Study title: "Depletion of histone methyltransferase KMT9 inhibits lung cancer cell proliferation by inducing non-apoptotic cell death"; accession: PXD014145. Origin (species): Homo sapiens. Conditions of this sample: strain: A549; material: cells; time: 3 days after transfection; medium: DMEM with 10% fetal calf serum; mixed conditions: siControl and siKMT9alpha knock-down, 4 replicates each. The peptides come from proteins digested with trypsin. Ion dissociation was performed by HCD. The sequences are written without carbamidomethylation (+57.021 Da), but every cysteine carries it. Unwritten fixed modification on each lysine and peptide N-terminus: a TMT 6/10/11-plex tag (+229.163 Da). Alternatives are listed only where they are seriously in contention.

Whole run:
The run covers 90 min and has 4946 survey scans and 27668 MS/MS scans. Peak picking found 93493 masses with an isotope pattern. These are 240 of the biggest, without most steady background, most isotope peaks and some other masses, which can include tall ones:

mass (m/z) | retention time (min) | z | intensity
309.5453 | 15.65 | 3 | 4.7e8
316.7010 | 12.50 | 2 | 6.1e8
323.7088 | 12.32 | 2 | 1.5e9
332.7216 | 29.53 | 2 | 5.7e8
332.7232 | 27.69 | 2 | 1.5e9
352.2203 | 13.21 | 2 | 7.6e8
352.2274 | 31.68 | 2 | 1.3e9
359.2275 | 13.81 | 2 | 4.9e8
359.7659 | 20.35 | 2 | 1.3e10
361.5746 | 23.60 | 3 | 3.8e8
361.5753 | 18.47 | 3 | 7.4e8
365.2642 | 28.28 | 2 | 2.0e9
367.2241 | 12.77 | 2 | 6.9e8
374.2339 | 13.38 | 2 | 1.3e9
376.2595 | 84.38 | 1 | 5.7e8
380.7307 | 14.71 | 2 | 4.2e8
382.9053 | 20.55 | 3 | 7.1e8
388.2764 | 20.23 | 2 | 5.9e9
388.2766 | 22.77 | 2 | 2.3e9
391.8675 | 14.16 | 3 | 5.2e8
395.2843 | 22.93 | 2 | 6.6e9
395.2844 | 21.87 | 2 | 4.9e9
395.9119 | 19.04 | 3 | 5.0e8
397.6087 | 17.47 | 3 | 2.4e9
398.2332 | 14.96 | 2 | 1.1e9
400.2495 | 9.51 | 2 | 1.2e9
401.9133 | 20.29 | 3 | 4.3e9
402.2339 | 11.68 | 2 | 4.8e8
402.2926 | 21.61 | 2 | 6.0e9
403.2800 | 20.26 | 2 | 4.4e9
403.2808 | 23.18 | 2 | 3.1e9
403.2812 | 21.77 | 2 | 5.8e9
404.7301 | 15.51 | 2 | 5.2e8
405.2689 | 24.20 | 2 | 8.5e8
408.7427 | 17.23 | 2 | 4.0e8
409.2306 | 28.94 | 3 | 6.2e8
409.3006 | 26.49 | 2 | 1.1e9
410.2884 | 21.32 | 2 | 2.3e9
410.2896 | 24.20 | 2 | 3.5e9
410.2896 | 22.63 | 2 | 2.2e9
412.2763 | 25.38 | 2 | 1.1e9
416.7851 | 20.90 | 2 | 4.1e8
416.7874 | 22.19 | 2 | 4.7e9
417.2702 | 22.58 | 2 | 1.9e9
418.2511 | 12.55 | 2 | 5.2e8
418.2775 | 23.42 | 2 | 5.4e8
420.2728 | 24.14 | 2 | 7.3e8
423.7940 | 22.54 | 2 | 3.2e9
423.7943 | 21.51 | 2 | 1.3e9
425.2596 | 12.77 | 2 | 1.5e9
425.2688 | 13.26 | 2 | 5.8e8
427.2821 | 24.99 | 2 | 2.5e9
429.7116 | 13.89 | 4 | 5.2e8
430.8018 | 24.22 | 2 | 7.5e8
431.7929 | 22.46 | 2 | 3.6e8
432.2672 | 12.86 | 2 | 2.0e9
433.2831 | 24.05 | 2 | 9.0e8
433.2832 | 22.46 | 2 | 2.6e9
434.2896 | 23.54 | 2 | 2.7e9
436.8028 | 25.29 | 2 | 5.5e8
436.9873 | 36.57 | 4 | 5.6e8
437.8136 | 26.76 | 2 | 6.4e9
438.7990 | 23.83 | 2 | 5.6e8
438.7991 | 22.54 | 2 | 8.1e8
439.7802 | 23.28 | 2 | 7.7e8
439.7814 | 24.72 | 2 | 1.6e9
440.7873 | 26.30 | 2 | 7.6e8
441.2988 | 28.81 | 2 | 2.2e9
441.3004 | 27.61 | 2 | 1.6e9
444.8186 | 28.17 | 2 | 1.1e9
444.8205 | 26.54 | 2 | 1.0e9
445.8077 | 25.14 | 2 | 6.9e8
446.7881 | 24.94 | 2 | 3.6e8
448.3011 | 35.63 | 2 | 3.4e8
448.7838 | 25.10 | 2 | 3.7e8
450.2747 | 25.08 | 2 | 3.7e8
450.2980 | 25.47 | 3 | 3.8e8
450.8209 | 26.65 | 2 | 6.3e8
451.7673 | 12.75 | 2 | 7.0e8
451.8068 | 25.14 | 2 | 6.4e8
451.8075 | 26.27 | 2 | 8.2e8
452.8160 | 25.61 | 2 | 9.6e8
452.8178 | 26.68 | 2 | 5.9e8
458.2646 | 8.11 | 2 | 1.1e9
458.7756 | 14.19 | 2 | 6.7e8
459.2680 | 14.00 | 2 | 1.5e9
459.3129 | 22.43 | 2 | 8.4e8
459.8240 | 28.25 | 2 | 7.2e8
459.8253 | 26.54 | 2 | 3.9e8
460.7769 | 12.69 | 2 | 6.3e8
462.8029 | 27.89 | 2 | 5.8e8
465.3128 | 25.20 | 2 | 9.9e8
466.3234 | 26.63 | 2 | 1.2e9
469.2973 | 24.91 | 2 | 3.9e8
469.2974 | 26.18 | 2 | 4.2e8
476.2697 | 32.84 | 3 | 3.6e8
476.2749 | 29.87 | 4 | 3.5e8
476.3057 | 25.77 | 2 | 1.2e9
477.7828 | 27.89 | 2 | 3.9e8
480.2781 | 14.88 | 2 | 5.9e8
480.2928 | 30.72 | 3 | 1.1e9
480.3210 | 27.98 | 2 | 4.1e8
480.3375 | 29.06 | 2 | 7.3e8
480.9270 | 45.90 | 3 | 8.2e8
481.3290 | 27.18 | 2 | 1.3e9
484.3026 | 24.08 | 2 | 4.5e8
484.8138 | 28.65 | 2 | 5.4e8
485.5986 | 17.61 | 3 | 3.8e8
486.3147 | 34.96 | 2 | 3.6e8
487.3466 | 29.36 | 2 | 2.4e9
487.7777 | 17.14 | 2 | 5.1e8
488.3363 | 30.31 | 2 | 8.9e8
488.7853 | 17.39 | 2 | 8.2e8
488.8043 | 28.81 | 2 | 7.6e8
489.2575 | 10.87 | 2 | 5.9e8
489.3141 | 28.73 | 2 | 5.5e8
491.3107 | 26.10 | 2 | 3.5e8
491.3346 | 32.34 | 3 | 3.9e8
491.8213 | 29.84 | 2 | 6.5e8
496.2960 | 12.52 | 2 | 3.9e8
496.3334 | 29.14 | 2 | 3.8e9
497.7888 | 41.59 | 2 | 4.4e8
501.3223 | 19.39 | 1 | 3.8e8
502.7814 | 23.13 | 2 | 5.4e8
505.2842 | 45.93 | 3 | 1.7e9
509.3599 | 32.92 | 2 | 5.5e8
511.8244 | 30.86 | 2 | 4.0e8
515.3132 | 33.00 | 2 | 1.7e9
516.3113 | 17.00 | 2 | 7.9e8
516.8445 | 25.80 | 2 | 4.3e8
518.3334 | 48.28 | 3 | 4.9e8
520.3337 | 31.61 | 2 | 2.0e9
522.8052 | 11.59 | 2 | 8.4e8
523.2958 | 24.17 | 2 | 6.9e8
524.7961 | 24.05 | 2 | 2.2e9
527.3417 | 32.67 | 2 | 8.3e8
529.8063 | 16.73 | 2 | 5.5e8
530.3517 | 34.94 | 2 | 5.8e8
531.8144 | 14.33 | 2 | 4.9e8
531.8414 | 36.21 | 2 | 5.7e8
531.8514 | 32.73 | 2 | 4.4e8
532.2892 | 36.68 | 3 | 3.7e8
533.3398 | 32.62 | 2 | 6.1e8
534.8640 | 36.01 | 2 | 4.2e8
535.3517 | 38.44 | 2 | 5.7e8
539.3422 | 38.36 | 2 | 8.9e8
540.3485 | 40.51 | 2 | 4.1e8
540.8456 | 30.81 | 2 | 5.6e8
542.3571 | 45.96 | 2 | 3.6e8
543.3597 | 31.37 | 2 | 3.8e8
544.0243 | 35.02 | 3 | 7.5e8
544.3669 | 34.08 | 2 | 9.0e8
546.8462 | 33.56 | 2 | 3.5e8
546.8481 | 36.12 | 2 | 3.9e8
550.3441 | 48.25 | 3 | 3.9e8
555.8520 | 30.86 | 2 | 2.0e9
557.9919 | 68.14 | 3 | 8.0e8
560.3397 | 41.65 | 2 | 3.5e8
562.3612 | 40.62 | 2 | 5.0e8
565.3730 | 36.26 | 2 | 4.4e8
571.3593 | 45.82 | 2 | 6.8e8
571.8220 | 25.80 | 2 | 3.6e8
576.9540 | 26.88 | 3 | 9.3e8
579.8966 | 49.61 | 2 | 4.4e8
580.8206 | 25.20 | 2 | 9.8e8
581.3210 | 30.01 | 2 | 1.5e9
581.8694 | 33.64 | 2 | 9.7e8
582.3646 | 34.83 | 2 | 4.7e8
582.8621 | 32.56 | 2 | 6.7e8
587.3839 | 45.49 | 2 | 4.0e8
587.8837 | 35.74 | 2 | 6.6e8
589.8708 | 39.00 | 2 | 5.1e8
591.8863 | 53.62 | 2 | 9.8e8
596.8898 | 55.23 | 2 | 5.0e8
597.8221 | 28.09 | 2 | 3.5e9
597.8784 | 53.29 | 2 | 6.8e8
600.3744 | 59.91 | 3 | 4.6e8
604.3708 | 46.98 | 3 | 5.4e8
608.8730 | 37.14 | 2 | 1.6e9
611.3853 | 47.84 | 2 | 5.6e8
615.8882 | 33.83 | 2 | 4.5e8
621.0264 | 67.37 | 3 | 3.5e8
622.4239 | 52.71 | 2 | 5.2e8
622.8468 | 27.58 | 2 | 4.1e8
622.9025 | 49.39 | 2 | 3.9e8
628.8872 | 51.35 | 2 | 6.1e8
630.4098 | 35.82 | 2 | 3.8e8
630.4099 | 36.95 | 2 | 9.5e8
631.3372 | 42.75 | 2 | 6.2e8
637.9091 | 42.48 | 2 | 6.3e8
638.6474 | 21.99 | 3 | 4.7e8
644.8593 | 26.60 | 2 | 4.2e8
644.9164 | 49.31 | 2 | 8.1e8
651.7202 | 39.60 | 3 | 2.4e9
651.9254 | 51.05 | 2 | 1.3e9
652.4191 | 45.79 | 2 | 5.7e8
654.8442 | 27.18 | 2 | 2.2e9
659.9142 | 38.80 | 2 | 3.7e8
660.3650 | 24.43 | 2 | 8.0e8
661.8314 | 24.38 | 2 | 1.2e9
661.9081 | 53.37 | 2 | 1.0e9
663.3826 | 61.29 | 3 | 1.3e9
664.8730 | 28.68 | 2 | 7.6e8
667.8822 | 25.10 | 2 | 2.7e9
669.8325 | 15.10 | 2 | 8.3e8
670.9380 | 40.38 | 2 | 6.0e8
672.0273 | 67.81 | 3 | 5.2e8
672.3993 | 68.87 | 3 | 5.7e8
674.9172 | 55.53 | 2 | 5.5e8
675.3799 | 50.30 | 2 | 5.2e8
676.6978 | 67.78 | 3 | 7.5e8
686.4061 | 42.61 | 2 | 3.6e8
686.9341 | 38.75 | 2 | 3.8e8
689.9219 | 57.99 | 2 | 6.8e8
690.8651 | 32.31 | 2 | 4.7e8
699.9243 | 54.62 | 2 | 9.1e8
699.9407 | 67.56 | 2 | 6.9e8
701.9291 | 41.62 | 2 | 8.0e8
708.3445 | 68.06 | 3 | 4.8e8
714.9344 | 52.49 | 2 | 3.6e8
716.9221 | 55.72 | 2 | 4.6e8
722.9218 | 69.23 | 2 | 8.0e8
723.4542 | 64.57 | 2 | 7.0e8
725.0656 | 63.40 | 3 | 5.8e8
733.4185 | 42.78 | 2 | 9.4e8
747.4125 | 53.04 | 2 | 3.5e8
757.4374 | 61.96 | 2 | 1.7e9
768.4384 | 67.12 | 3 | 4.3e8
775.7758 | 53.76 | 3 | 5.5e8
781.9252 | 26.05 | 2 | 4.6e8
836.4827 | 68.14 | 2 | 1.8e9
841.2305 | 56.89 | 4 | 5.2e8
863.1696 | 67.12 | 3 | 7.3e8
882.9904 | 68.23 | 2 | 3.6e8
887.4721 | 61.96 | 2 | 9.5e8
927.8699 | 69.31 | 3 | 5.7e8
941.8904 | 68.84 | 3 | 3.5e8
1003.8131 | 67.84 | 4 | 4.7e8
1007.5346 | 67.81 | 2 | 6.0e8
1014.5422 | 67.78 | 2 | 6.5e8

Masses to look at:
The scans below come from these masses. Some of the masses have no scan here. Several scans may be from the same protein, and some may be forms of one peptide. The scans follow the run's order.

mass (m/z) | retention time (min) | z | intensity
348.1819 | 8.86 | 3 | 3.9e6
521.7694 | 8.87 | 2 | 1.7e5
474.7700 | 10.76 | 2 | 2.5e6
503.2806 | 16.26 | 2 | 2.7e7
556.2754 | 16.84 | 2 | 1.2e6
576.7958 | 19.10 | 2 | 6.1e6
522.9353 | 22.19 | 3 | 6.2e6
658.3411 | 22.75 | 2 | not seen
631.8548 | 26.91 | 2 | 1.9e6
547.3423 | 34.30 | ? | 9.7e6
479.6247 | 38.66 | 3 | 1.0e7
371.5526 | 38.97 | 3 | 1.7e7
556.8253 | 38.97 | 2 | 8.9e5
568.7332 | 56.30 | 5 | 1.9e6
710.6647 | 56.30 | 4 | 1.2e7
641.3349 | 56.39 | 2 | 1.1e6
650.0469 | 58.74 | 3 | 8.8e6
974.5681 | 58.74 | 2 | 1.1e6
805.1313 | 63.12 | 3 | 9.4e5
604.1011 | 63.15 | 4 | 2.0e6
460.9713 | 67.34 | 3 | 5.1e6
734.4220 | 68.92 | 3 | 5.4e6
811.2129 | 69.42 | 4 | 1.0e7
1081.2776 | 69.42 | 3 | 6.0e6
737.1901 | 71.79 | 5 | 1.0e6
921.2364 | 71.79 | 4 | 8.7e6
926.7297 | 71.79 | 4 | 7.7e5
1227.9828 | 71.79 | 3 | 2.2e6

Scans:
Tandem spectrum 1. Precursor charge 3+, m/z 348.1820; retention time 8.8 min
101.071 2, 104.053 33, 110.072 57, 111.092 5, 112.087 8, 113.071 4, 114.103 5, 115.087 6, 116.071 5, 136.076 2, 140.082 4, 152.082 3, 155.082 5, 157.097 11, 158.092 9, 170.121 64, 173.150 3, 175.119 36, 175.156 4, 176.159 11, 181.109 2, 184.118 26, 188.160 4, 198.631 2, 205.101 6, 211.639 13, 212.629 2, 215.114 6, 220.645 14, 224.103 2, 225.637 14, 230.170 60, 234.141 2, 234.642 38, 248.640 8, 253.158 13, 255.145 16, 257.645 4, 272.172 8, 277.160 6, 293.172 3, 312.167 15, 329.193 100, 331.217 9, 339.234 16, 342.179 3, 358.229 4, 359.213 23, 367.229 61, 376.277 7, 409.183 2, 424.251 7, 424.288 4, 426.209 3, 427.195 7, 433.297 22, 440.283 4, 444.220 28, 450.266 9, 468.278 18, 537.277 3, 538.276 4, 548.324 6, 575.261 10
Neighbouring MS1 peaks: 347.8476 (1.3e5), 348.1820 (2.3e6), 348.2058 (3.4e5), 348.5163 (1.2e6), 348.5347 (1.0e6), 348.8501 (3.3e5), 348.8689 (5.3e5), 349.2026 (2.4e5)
Rank 1: HTMDGPR
Certainty: 0.99
Also possible: -
Source protein: Heparan sulfate 2-O-sulfotransferase 1 (HS2ST1, Q7LGA3)
Identified fragments:
104.05 → immonium M
110.07 → immonium H
112.09 → immonium R-NH3
155.08 → GP internal
158.09 → y1-NH3
175.12 → y1
184.12 → b1^2+
225.64 → b2-H2O^2+
230.17 → cleaved tag
234.64 → b2^2+
255.15 → y2-NH3
272.17 → y2
312.17 → y3-NH3
329.19 → y3
339.23 → a1
342.18 → prec-H2O^3+
367.23 → b1
426.21 → y4-H2O
427.20 → y4-NH3
440.28 → a2
444.22 → y4
450.27 → b2-H2O
468.28 → b2
575.26 → y5

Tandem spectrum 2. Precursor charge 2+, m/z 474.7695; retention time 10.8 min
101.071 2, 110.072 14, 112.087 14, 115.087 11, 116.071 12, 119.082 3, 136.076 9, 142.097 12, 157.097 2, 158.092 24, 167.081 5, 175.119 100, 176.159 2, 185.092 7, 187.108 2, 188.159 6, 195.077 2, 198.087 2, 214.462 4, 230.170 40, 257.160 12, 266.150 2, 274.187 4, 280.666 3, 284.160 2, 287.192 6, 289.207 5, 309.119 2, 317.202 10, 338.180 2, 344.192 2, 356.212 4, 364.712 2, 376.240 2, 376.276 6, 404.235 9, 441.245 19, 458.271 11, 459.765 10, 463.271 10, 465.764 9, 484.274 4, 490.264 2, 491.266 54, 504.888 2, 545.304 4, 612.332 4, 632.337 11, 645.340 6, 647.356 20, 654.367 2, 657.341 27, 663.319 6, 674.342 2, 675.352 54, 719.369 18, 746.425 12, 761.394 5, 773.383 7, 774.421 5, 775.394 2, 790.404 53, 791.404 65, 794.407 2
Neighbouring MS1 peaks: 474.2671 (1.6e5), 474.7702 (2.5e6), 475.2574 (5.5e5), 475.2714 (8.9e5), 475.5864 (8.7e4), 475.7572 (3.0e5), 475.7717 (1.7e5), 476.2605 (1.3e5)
Rank 1: SSSPSVR
Certainty: 0.99
Also possible: -
Source protein: Triple functional domain protein (TRIO, O75962) (or a close relative)
Identified fragments:
112.09 → immonium R-NH3
157.10 → SP-CO internal
158.09 → y1-NH3
167.08 → SP-H2O internal
175.12 → y1
185.09 → SP internal
187.11 → SV internal
230.17 → cleaved tag
257.16 → y2-NH3
266.15 → PSV-H2O internal
274.19 → y2
284.16 → PSV internal
289.21 → a1
317.20 → b1
344.19 → y3-NH3
376.24 → a2
404.24 → b2
441.25 → y4-NH3
458.27 → y4
463.27 → a3
465.76 → prec-H2O^2+
491.27 → b3
545.30 → y5
632.34 → y6
647.36 → a5
657.34 → b5-H2O
675.35 → b5
746.43 → a6
774.42 → b6

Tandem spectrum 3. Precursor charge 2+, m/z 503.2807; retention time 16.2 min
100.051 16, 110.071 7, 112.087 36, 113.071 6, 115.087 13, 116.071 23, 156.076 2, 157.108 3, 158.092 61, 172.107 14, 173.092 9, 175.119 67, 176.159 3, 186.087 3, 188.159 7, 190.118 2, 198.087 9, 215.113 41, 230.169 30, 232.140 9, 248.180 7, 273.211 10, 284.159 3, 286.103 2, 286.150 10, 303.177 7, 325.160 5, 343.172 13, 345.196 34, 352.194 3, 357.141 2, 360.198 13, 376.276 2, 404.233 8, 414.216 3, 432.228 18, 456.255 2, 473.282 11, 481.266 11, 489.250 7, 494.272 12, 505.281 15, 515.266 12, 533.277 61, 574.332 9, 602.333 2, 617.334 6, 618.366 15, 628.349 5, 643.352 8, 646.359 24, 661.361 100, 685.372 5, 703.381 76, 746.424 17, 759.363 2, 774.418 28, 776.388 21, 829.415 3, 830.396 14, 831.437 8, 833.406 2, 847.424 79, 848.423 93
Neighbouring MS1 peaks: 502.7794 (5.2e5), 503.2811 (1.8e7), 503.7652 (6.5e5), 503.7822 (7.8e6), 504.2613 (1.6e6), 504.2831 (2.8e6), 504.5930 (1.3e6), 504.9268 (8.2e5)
Rank 1: DSTLGAGR
Certainty: 0.99
Also possible: -
Source protein: RNA-binding protein NOB1 (NOB1, Q9ULX3)
Identified fragments:
112.09 → immonium R-NH3
157.11 → y1-H2O
158.09 → y1-NH3
175.12 → y1
186.09 → GAG internal
215.11 → y2-NH3
230.17 → cleaved tag
232.14 → y2
286.15 → y3-NH3
303.18 → y3
343.17 → y4-NH3
345.20 → b1
360.20 → y4
404.23 → a2
414.22 → b2-H2O
432.23 → b2
456.26 → y5-NH3
473.28 → y5
494.27 → prec-H2O^2+
505.28 → a3
515.27 → b3-H2O
533.28 → b3
574.33 → y6
618.37 → a4
628.35 → b4-H2O
643.35 → y7-H2O
646.36 → b4
661.36 → y7
685.37 → b5-H2O
703.38 → b5
746.42 → a6
774.42 → b6
831.44 → b7

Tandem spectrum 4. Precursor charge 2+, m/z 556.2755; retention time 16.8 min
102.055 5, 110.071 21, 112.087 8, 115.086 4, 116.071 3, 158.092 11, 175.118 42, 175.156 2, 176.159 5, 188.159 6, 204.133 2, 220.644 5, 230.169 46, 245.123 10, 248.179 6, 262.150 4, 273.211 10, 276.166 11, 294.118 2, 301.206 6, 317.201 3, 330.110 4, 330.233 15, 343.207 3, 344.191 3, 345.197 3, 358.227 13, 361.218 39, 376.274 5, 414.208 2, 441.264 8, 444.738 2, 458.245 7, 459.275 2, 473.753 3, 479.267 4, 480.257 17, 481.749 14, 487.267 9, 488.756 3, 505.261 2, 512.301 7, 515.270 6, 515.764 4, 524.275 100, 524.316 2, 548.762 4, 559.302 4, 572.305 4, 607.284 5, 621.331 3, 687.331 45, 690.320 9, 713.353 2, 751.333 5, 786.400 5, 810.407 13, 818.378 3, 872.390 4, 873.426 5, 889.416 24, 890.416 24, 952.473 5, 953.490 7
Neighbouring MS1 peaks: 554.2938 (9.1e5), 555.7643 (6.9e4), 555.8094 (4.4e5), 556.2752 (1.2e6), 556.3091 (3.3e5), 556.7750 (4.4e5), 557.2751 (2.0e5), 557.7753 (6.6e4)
Rank 1: QM(ox)MDVSR
Certainty: 0.98
Also possible: -
Source protein: Transport and Golgi organization protein 1 homolog (MIA3, Q5JRA6)
Identified fragments:
112.09 → immonium R-NH3
158.09 → y1-NH3
175.12 → y1
230.17 → cleaved tag
245.12 → y2-NH3
262.15 → y2
330.23 → a1
343.21 → y3-H2O
344.19 → y3-NH3
358.23 → b1
361.22 → y3
441.26 → b2-CH4SO
505.26 → b2
524.28 → prec-CH4SO^2+
572.31 → b3-CH4SO
607.28 → y5
687.33 → b4-CH4SO
690.32 → y6-CH4SO
751.33 → b4
786.40 → b5-CH4SO
873.43 → b6-CH4SO

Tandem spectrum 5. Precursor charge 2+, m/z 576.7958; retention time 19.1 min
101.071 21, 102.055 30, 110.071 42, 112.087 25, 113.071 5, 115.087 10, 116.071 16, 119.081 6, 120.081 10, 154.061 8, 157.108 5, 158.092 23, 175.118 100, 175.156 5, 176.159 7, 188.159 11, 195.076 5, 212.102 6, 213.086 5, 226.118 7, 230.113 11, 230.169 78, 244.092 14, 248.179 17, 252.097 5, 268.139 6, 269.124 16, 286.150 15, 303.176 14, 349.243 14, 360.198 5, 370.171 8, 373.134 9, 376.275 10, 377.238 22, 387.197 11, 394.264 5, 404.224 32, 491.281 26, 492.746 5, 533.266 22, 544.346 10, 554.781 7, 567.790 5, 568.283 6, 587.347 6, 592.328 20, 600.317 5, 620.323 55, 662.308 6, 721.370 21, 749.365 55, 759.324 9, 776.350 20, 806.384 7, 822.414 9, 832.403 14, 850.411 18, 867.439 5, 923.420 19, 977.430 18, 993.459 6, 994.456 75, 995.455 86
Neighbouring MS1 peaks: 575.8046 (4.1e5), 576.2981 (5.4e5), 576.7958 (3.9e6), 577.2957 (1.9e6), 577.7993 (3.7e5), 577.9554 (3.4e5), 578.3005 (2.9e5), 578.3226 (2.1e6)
Rank 1: FNEETQR
Certainty: 0.99
Also possible: -
Source protein: Matrix metalloproteinase-15 (MMP15, P51511)
Identified fragments:
101.07 → immonium Q
102.06 → immonium E
112.09 → immonium R-NH3
120.08 → immonium F
157.11 → y1-H2O
158.09 → y1-NH3
175.12 → y1
212.10 → TQ-H2O internal
230.11 → TQ internal
230.17 → cleaved tag
244.09 → NE internal
286.15 → y2-NH3
303.18 → y2
349.24 → a1
373.13 → NEE internal
377.24 → b1
387.20 → y3-NH3
404.22 → y3
491.28 → b2
533.27 → y4
567.79 → prec-H2O^2+
568.28 → prec-NH3^2+
592.33 → a3
620.32 → b3
662.31 → y5
721.37 → a4
749.37 → b4
759.32 → y6-NH3
776.35 → y6
822.41 → a5
832.40 → b5-H2O
850.41 → b5

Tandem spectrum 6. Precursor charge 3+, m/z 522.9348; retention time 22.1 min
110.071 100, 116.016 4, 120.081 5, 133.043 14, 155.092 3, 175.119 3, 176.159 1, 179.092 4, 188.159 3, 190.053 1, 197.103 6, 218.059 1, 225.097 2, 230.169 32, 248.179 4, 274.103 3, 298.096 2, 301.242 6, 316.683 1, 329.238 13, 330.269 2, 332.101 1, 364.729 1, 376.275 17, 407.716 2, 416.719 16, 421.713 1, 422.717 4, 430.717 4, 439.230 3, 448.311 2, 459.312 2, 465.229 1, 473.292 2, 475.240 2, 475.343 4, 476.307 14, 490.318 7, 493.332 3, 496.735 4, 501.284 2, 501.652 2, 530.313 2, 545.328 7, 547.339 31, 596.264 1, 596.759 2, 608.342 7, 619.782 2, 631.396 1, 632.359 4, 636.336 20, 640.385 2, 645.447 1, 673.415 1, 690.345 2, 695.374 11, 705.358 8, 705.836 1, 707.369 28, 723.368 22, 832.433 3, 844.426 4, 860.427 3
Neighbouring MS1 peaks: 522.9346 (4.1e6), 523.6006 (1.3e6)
Rank 1: VFCSHCGNK
Certainty: 0.99
Also possible: -
Source protein: RNA-binding protein NOB1 (NOB1, Q9ULX3)
Identified fragments:
110.07 → immonium H
120.08 → immonium F
133.04 → immonium C(cam)
197.10 → SH-CO internal
218.06 → CG internal
225.10 → SH internal
230.17 → cleaved tag
298.10 → HC internal
301.24 → a1
329.24 → b1
332.10 → CGN internal
376.28 → y1
421.71 → b5-H2O^2+
422.72 → y5^2+
430.72 → b5^2+
448.31 → a2
473.29 → y2-NH3
476.31 → b2
490.32 → y2
530.31 → y3-NH3
547.34 → y3
596.26 → b8^2+
608.34 → a3
619.78 → y8^2+
636.34 → b3
690.35 → y4-NH3
695.37 → a4
705.36 → b4-H2O
707.37 → y4
723.37 → b4
832.43 → a5
844.43 → y5
860.43 → b5

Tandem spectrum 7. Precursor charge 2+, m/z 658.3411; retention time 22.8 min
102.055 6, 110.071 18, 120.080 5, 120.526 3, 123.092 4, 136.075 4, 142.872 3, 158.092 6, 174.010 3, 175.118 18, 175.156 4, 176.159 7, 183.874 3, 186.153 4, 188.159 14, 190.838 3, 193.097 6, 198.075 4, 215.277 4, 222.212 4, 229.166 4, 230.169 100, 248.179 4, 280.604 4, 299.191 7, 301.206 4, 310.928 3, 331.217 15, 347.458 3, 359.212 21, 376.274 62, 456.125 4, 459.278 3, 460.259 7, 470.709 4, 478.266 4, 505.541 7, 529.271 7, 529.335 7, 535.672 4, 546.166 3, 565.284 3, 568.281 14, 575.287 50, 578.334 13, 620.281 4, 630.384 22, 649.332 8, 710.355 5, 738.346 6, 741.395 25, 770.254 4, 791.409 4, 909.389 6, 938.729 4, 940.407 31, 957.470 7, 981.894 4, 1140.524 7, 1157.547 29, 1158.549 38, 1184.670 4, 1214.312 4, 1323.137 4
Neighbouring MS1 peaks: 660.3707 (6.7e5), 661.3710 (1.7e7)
Rank 1: ETDYSDK
Certainty: 0.95
Also possible: -
Source protein: Very large A-kinase anchor protein (CRYBG3, Q68DQ2)
Identified fragments:
102.06 → immonium E
136.08 → immonium Y
230.17 → cleaved tag
331.22 → a1
359.21 → b1
376.27 → y1
460.26 → b2
575.29 → b3
578.33 → y3
649.33 → prec-H2O^2+
710.36 → a4
738.35 → b4
741.40 → y4
940.41 → b6
957.47 → y6

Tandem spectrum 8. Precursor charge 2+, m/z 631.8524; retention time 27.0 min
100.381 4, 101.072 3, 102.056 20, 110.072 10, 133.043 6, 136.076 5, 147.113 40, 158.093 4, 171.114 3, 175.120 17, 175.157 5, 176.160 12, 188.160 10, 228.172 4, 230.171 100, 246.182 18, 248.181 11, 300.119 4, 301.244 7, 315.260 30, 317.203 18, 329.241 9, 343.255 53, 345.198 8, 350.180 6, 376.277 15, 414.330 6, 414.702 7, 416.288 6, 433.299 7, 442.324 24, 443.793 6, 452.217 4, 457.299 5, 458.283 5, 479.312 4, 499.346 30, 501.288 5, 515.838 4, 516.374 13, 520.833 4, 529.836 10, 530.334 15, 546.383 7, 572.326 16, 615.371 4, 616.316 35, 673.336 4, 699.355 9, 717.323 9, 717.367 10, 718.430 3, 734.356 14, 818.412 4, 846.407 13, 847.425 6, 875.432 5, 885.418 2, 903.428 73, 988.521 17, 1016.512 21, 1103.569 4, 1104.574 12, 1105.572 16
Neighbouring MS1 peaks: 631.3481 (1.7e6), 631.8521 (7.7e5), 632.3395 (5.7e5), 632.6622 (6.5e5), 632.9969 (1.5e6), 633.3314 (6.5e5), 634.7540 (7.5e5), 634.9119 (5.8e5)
Rank 1: DAEGDIGK
Certainty: 0.90
Also possible: -
Source protein: Very large A-kinase anchor protein (CRYBG3, Q68DQ2)
Identified fragments:
102.06 → immonium E
230.17 → cleaved tag
317.20 → a1
345.20 → b1
376.28 → y1
433.30 → y2
546.38 → y3
717.32 → b5
718.43 → y5

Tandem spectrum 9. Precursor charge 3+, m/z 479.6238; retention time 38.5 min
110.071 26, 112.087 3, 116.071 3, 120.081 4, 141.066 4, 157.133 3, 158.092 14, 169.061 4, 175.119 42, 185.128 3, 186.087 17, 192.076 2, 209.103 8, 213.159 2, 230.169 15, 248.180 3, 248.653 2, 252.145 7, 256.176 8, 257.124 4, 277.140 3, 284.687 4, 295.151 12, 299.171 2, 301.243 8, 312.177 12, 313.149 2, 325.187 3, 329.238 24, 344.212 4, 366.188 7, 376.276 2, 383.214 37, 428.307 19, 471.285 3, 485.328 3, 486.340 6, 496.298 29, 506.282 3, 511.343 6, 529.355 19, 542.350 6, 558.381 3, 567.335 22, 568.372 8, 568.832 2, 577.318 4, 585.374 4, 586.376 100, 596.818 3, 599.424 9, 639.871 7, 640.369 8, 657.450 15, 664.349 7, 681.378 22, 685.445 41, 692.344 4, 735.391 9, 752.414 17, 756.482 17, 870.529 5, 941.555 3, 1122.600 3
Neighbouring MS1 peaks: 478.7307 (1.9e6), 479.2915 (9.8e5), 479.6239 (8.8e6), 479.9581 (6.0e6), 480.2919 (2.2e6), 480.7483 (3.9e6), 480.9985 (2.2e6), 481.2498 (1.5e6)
Rank 1: VVTGVANALAHR
Certainty: 0.99
Also possible: -
Source protein: Hemoglobin fetal subunit beta (P02081, Bos taurus) (or a close relative), a common contaminant
Identified fragments:
110.07 → immonium H
112.09 → immonium R-NH3
157.13 → AL-CO internal
158.09 → y1-NH3
175.12 → y1
185.13 → AL internal
186.09 → AN internal
209.10 → AH internal
230.17 → cleaved tag
248.65 → y4^2+
257.12 → ANA internal
295.15 → y2-NH3
299.17 → NAL internal
301.24 → a1
312.18 → y2
329.24 → b1
366.19 → y3-NH3
383.21 → y3
428.31 → b2
496.30 → y4
511.34 → b3-H2O
529.36 → b3
558.38 → a4
567.34 → y5
586.38 → b4
657.45 → a5
664.35 → y6-NH3
681.38 → y6
685.45 → b5
735.39 → y7-NH3
752.41 → y7
756.48 → b6
870.53 → b7
941.56 → b8

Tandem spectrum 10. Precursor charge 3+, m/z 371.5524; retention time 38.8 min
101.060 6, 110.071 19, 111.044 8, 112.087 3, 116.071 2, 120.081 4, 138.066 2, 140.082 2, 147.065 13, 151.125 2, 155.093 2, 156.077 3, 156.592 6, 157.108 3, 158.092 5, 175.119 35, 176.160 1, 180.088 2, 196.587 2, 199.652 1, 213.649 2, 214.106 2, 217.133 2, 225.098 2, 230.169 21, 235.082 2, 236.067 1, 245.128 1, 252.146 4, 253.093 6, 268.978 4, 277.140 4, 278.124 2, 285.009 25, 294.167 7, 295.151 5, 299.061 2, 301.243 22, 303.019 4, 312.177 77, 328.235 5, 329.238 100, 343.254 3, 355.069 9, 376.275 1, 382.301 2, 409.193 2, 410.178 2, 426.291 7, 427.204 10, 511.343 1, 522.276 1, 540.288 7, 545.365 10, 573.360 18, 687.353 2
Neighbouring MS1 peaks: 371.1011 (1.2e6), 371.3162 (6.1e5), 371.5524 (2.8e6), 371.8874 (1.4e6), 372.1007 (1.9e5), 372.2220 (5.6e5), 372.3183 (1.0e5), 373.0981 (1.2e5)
Rank 1: VPFLDHR
Certainty: 0.99
Also possible: -
Source protein: Asparagine synthetase [glutamine-hydrolyzing] (ASNS, P08243)
Identified fragments:
110.07 → immonium H
112.09 → immonium R-NH3
120.08 → immonium F
156.59 → y2^2+
157.11 → y1-H2O
158.09 → y1-NH3
175.12 → y1
214.11 → y3^2+
217.13 → PF-CO internal
225.10 → DH-CO internal
230.17 → cleaved tag
245.13 → PF internal
253.09 → DH internal
294.17 → y2-H2O
295.15 → y2-NH3
301.24 → a1
312.18 → y2
329.24 → b1
409.19 → y3-H2O
410.18 → y3-NH3
426.29 → b2
427.20 → y3
522.28 → y4-H2O
540.29 → y4
545.37 → a3
573.36 → b3
687.35 → y5

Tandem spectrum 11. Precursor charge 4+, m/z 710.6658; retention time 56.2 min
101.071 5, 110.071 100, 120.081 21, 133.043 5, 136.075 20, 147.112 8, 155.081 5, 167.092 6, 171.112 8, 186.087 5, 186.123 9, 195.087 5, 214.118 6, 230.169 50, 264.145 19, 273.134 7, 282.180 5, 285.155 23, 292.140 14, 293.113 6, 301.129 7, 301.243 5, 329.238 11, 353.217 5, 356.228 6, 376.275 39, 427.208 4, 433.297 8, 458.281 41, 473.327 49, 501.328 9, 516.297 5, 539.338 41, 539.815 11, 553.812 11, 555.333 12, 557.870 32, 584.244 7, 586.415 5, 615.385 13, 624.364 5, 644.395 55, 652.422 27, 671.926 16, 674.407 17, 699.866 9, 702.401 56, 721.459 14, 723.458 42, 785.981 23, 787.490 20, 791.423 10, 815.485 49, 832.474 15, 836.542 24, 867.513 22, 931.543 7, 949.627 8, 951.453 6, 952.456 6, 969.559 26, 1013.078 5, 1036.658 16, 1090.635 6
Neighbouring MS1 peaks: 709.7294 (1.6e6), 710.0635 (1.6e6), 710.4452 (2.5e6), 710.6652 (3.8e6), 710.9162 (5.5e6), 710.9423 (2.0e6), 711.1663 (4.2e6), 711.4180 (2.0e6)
Rank 1: VEPFLPGHYEVLDLKPNGK
Certainty: 0.99
Also possible: -
Source protein: Asparagine synthetase [glutamine-hydrolyzing] (ASNS, P08243)
Identified fragments:
110.07 → immonium H
120.08 → immonium F
136.08 → immonium Y
155.08 → PG internal
167.09 → GH-CO internal
195.09 → GH internal
230.17 → cleaved tag
273.13 → HY-CO internal
292.14 → PGH internal
293.11 → YE internal
301.13 → HY internal
301.24 → a1
329.24 → b1
376.28 → y1
433.30 → y2
458.28 → b2
501.33 → y5^2+
553.81 → b8^2+
555.33 → b3
557.87 → y6^2+
584.24 → PGHYE internal
615.39 → y7^2+
624.36 → y12^3+
644.40 → y4
671.93 → y8^2+
674.41 → a4
699.87 → b10^2+
702.40 → b4
721.46 → y9^2+
785.98 → y10^2+
787.49 → a5
815.49 → b5
867.51 → y11^2+
969.56 → b7
1013.08 → y14^2+

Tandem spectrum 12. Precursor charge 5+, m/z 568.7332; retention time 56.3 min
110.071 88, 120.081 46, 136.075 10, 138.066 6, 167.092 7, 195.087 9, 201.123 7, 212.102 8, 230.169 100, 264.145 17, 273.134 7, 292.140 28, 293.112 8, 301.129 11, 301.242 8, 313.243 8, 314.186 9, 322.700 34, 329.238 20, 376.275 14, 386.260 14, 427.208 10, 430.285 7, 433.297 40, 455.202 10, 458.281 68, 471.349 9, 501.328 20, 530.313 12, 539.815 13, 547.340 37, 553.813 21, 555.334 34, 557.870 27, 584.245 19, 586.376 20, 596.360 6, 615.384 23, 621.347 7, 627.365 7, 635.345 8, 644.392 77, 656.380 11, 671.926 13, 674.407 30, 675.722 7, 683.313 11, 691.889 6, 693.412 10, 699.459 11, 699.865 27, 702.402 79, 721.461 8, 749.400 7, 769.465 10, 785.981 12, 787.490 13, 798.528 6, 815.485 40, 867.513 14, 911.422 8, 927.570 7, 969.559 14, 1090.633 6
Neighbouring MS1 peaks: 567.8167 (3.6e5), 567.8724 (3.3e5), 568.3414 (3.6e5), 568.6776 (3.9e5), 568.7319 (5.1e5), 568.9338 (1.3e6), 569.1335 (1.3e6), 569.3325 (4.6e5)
Same neutral mass as scan 11, in a different charge state and at about the same time. The peaks in common include scan 11's y4, y5^2+, y6^2+, y7^2+, y8^2+, y9^2+, y10^2+ and y11^2+.
Rank 1: VEPFLPGHYEVLDLKPNGK
Certainty: 0.99
Also possible: -
Source protein: Asparagine synthetase [glutamine-hydrolyzing] (ASNS, P08243)
Identified fragments:
110.07 → immonium H
120.08 → immonium F
136.08 → immonium Y
167.09 → GH-CO internal
195.09 → GH internal
212.10 → PN internal
230.17 → cleaved tag
273.13 → HY-CO internal
292.14 → PGH internal
293.11 → YE internal
301.13 → HY internal
301.24 → a1
314.19 → y4-NH3^2+
322.70 → y4^2+
329.24 → b1
376.28 → y1
430.29 → a2
433.30 → y2
455.20 → PGHY internal
458.28 → b2
471.35 → LK internal
501.33 → y5^2+
530.31 → y3-NH3
547.34 → y3
553.81 → b8^2+
555.33 → b3
557.87 → y6^2+
584.25 → PGHYE internal
586.38 → DLK internal
615.38 → y7^2+
627.37 → y4-NH3
635.35 → b9^2+
644.39 → y4
671.93 → y8^2+
674.41 → a4
675.72 → y14^3+
683.31 → PGHYEV internal
699.46 → LDLK internal
699.87 → b10^2+
702.40 → b4
721.46 → y9^2+
749.40 → b11^2+
785.98 → y10^2+
787.49 → a5
815.49 → b5
867.51 → y11^2+
969.56 → b7

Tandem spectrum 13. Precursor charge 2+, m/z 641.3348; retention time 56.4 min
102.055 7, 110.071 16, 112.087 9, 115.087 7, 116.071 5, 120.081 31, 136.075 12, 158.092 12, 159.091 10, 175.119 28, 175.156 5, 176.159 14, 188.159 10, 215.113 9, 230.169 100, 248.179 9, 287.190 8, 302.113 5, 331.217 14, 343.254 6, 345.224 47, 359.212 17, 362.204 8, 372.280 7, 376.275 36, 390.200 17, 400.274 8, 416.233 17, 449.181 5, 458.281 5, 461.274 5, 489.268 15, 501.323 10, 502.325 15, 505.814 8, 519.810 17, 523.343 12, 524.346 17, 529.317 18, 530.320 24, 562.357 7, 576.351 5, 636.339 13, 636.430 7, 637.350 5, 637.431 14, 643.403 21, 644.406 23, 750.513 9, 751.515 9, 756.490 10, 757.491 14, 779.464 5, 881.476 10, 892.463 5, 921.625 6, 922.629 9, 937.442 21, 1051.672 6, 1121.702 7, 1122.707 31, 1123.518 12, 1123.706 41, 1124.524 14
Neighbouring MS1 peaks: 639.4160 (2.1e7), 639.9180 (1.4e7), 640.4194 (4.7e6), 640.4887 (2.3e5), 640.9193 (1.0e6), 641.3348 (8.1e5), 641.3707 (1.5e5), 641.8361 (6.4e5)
Rank 1: CVFWDLGR
Certainty: 0.99
Also possible: -
Source protein: Adhesion G-protein coupled receptor G2 (ADGRG2, Q8IZP9)
Identified fragments:
112.09 → immonium R-NH3
120.08 → immonium F
158.09 → y1-NH3
159.09 → immonium W
175.12 → y1
215.11 → y2-NH3
230.17 → cleaved tag
345.22 → y3
362.20 → a1
390.20 → b1
449.18 → FWD internal
461.27 → a2
489.27 → b2
636.34 → b3
892.46 → y7
937.44 → b5

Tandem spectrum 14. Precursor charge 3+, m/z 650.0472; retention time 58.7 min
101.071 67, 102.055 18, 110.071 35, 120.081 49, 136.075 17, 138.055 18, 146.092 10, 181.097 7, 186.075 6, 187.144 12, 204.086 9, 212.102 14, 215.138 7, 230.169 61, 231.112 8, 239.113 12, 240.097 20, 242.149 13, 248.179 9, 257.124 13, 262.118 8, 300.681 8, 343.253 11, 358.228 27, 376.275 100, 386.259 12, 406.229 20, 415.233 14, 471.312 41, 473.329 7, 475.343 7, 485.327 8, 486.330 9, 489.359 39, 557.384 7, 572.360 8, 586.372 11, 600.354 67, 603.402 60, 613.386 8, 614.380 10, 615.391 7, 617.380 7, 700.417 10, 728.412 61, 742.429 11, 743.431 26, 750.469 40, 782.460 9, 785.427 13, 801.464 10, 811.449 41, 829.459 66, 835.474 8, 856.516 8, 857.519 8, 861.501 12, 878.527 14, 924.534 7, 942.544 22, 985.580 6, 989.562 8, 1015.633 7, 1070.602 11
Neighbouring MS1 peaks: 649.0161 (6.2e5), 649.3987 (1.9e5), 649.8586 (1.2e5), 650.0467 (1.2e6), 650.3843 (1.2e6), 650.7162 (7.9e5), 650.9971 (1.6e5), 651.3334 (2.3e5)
Rank 1: QLEQTLQQFNIK
Certainty: 0.99
Also possible: -
Source protein: Arfaptin-2 (ARFIP2, P53365)
Identified fragments:
101.07 → immonium Q
102.06 → immonium E
120.08 → immonium F
187.14 → TL-CO internal
215.14 → TL internal
230.17 → cleaved tag
242.15 → LQ internal
257.12 → QQ internal
262.12 → FN internal
358.23 → b1
376.28 → y1
471.31 → b2
489.36 → y2
572.36 → a3
586.37 → y3-NH3
600.35 → b3
603.40 → y3
700.42 → a4
728.41 → b4
750.47 → y4
801.46 → a5
811.45 → b5-H2O
829.46 → b5
861.50 → y5-NH3
878.53 → y5
924.53 → b6-H2O
942.54 → b6
989.56 → y6-NH3
1070.60 → b7

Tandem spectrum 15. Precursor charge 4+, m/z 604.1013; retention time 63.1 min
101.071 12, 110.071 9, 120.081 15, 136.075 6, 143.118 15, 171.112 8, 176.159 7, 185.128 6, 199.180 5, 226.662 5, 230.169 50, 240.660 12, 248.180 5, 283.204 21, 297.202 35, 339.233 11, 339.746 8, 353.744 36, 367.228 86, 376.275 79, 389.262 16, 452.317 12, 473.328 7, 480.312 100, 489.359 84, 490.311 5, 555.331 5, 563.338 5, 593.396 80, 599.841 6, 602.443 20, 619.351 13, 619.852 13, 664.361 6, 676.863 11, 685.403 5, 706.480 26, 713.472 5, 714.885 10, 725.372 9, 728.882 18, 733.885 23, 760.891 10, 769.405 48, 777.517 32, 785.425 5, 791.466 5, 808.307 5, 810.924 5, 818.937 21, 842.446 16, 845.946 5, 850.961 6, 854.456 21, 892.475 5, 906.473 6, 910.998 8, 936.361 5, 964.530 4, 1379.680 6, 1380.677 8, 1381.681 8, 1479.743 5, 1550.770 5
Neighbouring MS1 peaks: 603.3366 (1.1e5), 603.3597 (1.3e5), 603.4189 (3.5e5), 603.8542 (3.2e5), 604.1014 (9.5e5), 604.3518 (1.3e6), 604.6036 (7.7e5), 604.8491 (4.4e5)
Rank 1: HILLAVANDEELNQLLK with a sodium ion in place of a proton (+21.982 Da) (unlocalised)
Certainty: 0.90
Also possible: -
Source protein: Core histone macro-H2A.1 (MACROH2A1, O75367) (or a close relative)
Identified fragments:
101.07 → immonium Q
110.07 → immonium H
143.12 → AV-CO internal
171.11 → AV internal
185.13 → LA internal
230.17 → cleaved tag
240.66 → b2^2+
297.20 → b3^2+
339.23 → a1
353.74 → b4^2+
367.23 → b1
376.28 → y1
389.26 → b5^2+
452.32 → a2
480.31 → b2
489.36 → y2
593.40 → b3
599.84 → b9^2+
602.44 → y3
664.36 → b10^2+
676.86 → y9^2+
706.48 → b4
713.47 → y4-NH3
725.37 → y10-NH3^2+
728.88 → b11^2+
733.89 → y10^2+
760.89 → y11-NH3^2+
769.41 → y11^2+
777.52 → b5
785.43 → b12^2+
818.94 → y12^2+
842.45 → b13^2+
845.95 → y13-NH3^2+
854.46 → y13^2+
906.47 → b14^2+
911.00 → y14^2+

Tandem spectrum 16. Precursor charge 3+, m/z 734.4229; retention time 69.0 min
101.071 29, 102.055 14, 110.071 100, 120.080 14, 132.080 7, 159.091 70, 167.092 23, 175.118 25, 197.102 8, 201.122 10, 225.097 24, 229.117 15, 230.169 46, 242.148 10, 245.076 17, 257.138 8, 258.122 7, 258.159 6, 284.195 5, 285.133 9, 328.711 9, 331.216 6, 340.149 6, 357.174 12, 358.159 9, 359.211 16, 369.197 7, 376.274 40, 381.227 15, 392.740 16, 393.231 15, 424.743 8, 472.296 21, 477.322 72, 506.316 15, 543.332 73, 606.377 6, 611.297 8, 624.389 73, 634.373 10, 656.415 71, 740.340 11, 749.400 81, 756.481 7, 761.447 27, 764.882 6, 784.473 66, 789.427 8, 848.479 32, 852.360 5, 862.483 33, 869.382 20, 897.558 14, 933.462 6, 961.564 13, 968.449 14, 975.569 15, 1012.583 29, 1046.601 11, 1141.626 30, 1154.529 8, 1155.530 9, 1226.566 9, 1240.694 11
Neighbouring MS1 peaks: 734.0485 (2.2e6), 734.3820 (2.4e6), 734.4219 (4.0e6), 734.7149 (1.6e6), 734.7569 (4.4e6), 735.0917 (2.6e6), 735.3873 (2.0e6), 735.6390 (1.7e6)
Rank 1: ELAIQIDEVLSHFTK
Certainty: 0.99
Also possible: -
Source protein: ATP-dependent RNA helicase DDX55 (DDX55, Q8NHQ9)
Identified fragments:
101.07 → immonium Q
102.06 → immonium E
110.07 → immonium H
120.08 → immonium F
197.10 → SH-CO internal
201.12 → LS internal
225.10 → SH internal
229.12 → ID internal
230.17 → cleaved tag
242.15 → IQ internal
245.08 → DE internal
257.14 → HF-CO internal
285.13 → HF internal
331.22 → a1
340.15 → IDE-H2O internal
357.17 → QID internal
358.16 → IDE internal
359.21 → b1
376.27 → y1
381.23 → y4^2+
424.74 → y5^2+
472.30 → b2
477.32 → y2
543.33 → b3
606.38 → y3-H2O
624.39 → y3
656.42 → b4
756.48 → a5
761.45 → y4
784.47 → b5
848.48 → y5
897.56 → b6
961.56 → y6
1012.58 → b7
1141.63 → b8
1240.69 → b9

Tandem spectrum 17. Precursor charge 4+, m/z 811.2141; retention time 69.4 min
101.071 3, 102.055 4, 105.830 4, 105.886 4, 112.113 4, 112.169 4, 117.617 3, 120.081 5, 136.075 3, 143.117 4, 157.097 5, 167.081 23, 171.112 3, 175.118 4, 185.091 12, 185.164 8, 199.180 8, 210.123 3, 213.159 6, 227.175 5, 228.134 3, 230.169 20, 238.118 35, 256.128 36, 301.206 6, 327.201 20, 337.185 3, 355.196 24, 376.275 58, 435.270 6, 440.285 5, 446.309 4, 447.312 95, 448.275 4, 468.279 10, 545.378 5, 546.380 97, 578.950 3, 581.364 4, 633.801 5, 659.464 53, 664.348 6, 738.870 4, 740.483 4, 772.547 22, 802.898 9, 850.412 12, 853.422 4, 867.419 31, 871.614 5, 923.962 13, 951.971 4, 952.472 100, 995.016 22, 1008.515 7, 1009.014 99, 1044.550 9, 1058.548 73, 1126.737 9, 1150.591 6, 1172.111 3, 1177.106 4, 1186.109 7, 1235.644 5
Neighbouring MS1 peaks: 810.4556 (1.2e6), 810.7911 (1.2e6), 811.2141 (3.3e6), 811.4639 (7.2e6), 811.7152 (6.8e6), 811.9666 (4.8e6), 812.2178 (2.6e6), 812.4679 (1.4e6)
Rank 1: AFSEADMERPLQELGLVPSAVLIVAK
Certainty: 0.99
Also possible: -
Source protein: UBX domain-containing protein 1 (UBXN1, Q04323)
Identified fragments:
101.07 → immonium Q
102.06 → immonium E
120.08 → immonium F
143.12 → LG-CO internal
157.10 → PS-CO internal
167.08 → PS-H2O internal
171.11 → LG internal
185.09 → PS internal
185.16 → LV-CO internal
199.18 → LI-CO internal
213.16 → LV internal
227.18 → LI internal
230.17 → cleaved tag
238.12 → PSA-H2O internal
256.13 → PSA internal
301.21 → b1
355.20 → VPSA internal
376.28 → y1
447.31 → y2
448.28 → b2
468.28 → PSAVL internal
546.38 → y3
581.36 → PSAVLI internal
633.80 → b9^2+
659.46 → y4
664.35 → b4
738.87 → b11^2+
772.55 → y5
802.90 → b12^2+
850.41 → b6
867.42 → b13^2+
871.61 → y6
923.96 → b14^2+
952.47 → b15^2+
1009.01 → b16^2+
1058.55 → b17^2+
1126.74 → y9
1150.59 → b19^2+
1177.11 → b20-H2O^2+
1186.11 → b20^2+
1235.64 → b21^2+

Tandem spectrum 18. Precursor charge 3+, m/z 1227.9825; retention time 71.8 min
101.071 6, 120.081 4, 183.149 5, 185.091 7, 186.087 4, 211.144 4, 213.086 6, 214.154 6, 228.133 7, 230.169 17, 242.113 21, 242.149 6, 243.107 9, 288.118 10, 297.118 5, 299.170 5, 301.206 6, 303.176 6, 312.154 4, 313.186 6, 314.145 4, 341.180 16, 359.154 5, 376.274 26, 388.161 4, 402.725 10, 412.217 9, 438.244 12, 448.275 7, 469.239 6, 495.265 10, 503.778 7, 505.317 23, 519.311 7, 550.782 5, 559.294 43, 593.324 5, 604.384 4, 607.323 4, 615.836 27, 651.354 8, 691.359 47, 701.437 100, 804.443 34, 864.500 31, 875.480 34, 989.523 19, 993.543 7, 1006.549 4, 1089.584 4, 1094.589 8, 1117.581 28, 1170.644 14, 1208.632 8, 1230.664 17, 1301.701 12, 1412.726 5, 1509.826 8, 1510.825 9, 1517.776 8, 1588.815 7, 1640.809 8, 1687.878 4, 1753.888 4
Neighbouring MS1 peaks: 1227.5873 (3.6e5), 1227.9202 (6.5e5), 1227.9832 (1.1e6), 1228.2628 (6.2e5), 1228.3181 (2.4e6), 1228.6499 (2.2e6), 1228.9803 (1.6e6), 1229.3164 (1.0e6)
Rank 1: AFAGDIANQLATDAVQILGGNGFNTEYPVEK
Certainty: 0.99
Also possible: -
Source protein: Medium-chain specific acyl-CoA dehydrogenase, mitochondrial (ACADM, P11310)
Identified fragments:
101.07 → immonium Q
120.08 → immonium F
186.09 → AN internal
214.15 → QL-CO internal
228.13 → VQ internal
230.17 → cleaved tag
242.15 → QL internal
243.11 → NQ internal
288.12 → ATD internal
299.17 → IAN internal
301.21 → b1
313.19 → QLA internal
314.15 → ANQ internal
359.15 → ATDA internal
376.27 → y1
448.28 → b2
505.32 → y2
519.31 → b3
604.38 → y3
691.36 → b5
701.44 → y4
804.44 → b6
864.50 → y5
875.48 → b7
989.52 → b8
993.54 → y6
1089.58 → a9
1094.59 → y7
1117.58 → b9
1208.63 → y8
1230.66 → b10
1301.70 → b11
1412.73 → y10
1517.78 → b13
1588.82 → b14
1640.81 → y13
1687.88 → b15
1753.89 → y14

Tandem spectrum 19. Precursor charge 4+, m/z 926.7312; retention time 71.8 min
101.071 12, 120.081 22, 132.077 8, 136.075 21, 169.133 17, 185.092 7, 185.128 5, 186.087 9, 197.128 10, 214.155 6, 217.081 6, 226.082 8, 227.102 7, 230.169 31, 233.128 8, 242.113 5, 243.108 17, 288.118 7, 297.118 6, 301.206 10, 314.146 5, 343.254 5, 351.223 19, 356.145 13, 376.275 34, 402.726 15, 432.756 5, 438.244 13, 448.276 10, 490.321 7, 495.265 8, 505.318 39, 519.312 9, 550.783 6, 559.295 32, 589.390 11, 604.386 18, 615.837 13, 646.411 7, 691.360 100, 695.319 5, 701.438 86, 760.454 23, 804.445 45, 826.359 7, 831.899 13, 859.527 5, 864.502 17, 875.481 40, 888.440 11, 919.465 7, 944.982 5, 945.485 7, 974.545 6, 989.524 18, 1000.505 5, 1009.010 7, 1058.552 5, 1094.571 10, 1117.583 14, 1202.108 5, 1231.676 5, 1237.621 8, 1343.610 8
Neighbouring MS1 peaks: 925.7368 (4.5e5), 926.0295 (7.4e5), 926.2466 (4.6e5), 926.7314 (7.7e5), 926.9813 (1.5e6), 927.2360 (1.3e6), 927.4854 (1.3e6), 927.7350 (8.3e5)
Compared with scan 18, this peptide measures about 21.97 Da heavier. Shared peaks include that scan's b7, b8, b9, y1, y2, y3, y4 and y5.
Rank 1: AFAGDIANQLATDAVQILGGNGFNTEYPVEK with a sodium ion in place of a proton (+21.982 Da); the site is not settled
Certainty: 0.90
Also possible: -
Source protein: Medium-chain specific acyl-CoA dehydrogenase, mitochondrial (ACADM, P11310)
Identified fragments:
101.07 → immonium Q
120.08 → immonium F
136.08 → immonium Y
169.13 → PV-CO internal
185.13 → IA internal
186.09 → AN internal
197.13 → PV internal
217.08 → TD internal
230.17 → cleaved tag
243.11 → NQ internal
288.12 → ATD internal
301.21 → b1
314.15 → ANQ internal
351.22 → y4^2+
376.28 → y1
432.76 → y5^2+
448.28 → b2
505.32 → y2
519.31 → b3
604.39 → y3
691.36 → b5
701.44 → y4
804.45 → b6
831.90 → y13^2+
864.50 → y5
875.48 → b7
888.44 → y14^2+
944.98 → y15^2+
945.49 → y15^2+ isotope
989.52 → b8
1000.51 → y16-NH3^2+
1009.01 → y16^2+
1058.55 → y17^2+
1117.58 → b9
1202.11 → y20^2+
1237.62 → y21^2+

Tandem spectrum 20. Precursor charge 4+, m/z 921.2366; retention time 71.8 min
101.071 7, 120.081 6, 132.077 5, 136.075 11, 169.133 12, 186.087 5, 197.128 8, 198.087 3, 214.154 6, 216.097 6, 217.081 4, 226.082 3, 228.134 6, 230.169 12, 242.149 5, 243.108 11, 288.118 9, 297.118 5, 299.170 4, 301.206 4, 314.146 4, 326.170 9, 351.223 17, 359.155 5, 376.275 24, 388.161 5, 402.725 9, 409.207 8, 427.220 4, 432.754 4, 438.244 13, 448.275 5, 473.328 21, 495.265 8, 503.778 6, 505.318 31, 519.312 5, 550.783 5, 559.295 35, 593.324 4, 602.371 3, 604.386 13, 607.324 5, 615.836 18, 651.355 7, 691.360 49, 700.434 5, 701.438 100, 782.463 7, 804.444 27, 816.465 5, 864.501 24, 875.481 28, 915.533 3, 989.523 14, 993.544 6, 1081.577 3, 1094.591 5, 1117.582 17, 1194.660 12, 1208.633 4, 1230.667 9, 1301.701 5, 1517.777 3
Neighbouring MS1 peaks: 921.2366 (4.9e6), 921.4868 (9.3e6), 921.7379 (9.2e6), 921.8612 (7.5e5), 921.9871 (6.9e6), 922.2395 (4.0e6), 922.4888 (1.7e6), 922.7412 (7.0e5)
Same neutral mass as scan 18, in a different charge state and at about the same time. Shared peaks include scan 18's y1, y2, y3, y4, y5, y6, y7 and y8.
Rank 1: AFAGDIANQLATDAVQILGGNGFNTEYPVEK
Certainty: 0.99
Also possible: -
Source protein: Medium-chain specific acyl-CoA dehydrogenase, mitochondrial (ACADM, P11310)
Identified fragments:
101.07 → immonium Q
120.08 → immonium F
136.08 → immonium Y
169.13 → PV-CO internal
186.09 → AN internal
197.13 → PV internal
198.09 → NT-H2O internal
214.15 → QL-CO internal
216.10 → NT internal
217.08 → TD internal
228.13 → VQ internal
230.17 → cleaved tag
242.15 → QL internal
243.11 → NQ internal
288.12 → ATD internal
299.17 → IAN internal
301.21 → b1
314.15 → ANQ internal
326.17 → PVE internal
351.22 → y4^2+
359.16 → ATDA internal
376.28 → y1
432.75 → y5^2+
448.28 → b2
505.32 → y2
519.31 → b3
604.39 → y3
691.36 → b5
701.44 → y4
804.44 → b6
864.50 → y5
875.48 → b7
989.52 → b8
993.54 → y6
1094.59 → y7
1117.58 → b9
1208.63 → y8
1230.67 → b10
1301.70 → b11
1517.78 → b13

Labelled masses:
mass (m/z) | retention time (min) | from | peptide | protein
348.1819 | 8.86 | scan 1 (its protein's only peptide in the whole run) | HTMDGPR | HS2ST1 (rests on one peptide)
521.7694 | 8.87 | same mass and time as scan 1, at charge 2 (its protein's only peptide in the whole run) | HTMDGPR | HS2ST1 (rests on one peptide)
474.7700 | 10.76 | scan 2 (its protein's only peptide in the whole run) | SSSPSVR | TRIO (or a close relative) (rests on one peptide)
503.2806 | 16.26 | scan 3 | DSTLGAGR | NOB1
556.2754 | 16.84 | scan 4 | QM(ox)MDVSR | MIA3
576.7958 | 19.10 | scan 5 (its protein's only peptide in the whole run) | FNEETQR | MMP15 (rests on one peptide)
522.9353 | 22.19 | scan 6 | VFCSHCGNK | NOB1
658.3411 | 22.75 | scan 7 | ETDYSDK | CRYBG3
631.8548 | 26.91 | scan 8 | DAEGDIGK | CRYBG3
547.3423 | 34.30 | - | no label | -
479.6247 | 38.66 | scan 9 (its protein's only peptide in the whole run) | VVTGVANALAHR | Hemoglobin fetal subunit beta (P02081) of Bos taurus (or a close relative), a contaminant (rests on one peptide)
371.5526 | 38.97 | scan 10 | VPFLDHR | ASNS
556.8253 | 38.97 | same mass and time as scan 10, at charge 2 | VPFLDHR | ASNS
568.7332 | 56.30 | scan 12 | VEPFLPGHYEVLDLKPNGK | ASNS
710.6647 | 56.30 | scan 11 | VEPFLPGHYEVLDLKPNGK | ASNS
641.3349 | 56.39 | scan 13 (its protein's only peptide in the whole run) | CVFWDLGR | ADGRG2 (rests on one peptide)
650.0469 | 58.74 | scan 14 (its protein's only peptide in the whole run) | QLEQTLQQFNIK | ARFIP2 (rests on one peptide)
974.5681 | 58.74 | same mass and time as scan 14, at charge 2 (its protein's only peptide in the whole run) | QLEQTLQQFNIK | ARFIP2 (rests on one peptide)
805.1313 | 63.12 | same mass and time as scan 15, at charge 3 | HILLAVANDEELNQLLK with a sodium ion in place of a proton (+21.982 Da); the site is not settled | MACROH2A1 (or a close relative)
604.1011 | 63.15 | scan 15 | HILLAVANDEELNQLLK + a sodium ion in place of a proton (+21.982 Da) (site open) | MACROH2A1 (or a close relative)
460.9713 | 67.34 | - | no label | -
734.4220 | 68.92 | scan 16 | ELAIQIDEVLSHFTK | DDX55
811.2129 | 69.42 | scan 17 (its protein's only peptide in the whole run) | AFSEADMERPLQELGLVPSAVLIVAK | UBXN1 (rests on one peptide)
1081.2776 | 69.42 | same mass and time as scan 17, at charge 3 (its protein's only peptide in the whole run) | AFSEADMERPLQELGLVPSAVLIVAK | UBXN1 (rests on one peptide)
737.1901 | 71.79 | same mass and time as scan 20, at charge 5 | AFAGDIANQLATDAVQILGGNGFNTEYPVEK | ACADM
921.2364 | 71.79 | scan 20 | AFAGDIANQLATDAVQILGGNGFNTEYPVEK | ACADM
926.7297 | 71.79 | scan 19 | AFAGDIANQLATDAVQILGGNGFNTEYPVEK with a sodium ion in place of a proton (+21.982 Da) (unlocalised) | ACADM
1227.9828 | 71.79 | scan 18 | AFAGDIANQLATDAVQILGGNGFNTEYPVEK | ACADM

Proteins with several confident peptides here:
- Scans 3 and 6: 2 peptides of RNA-binding protein NOB1 (NOB1, Q9ULX3). These scans cover residues 283-291 and 389-396 of its 412 residues.
- Scans 7 and 8: 2 peptides of Very large A-kinase anchor protein (CRYBG3, Q68DQ2). These scans cover residues 1721-1728 and 1976-1982 of its 2970 residues.
- Scans 10, 11 and 12: 2 peptides of Asparagine synthetase [glutamine-hydrolyzing] (ASNS, P08243). These scans cover residues 177-195 and 418-424 of its 561 residues.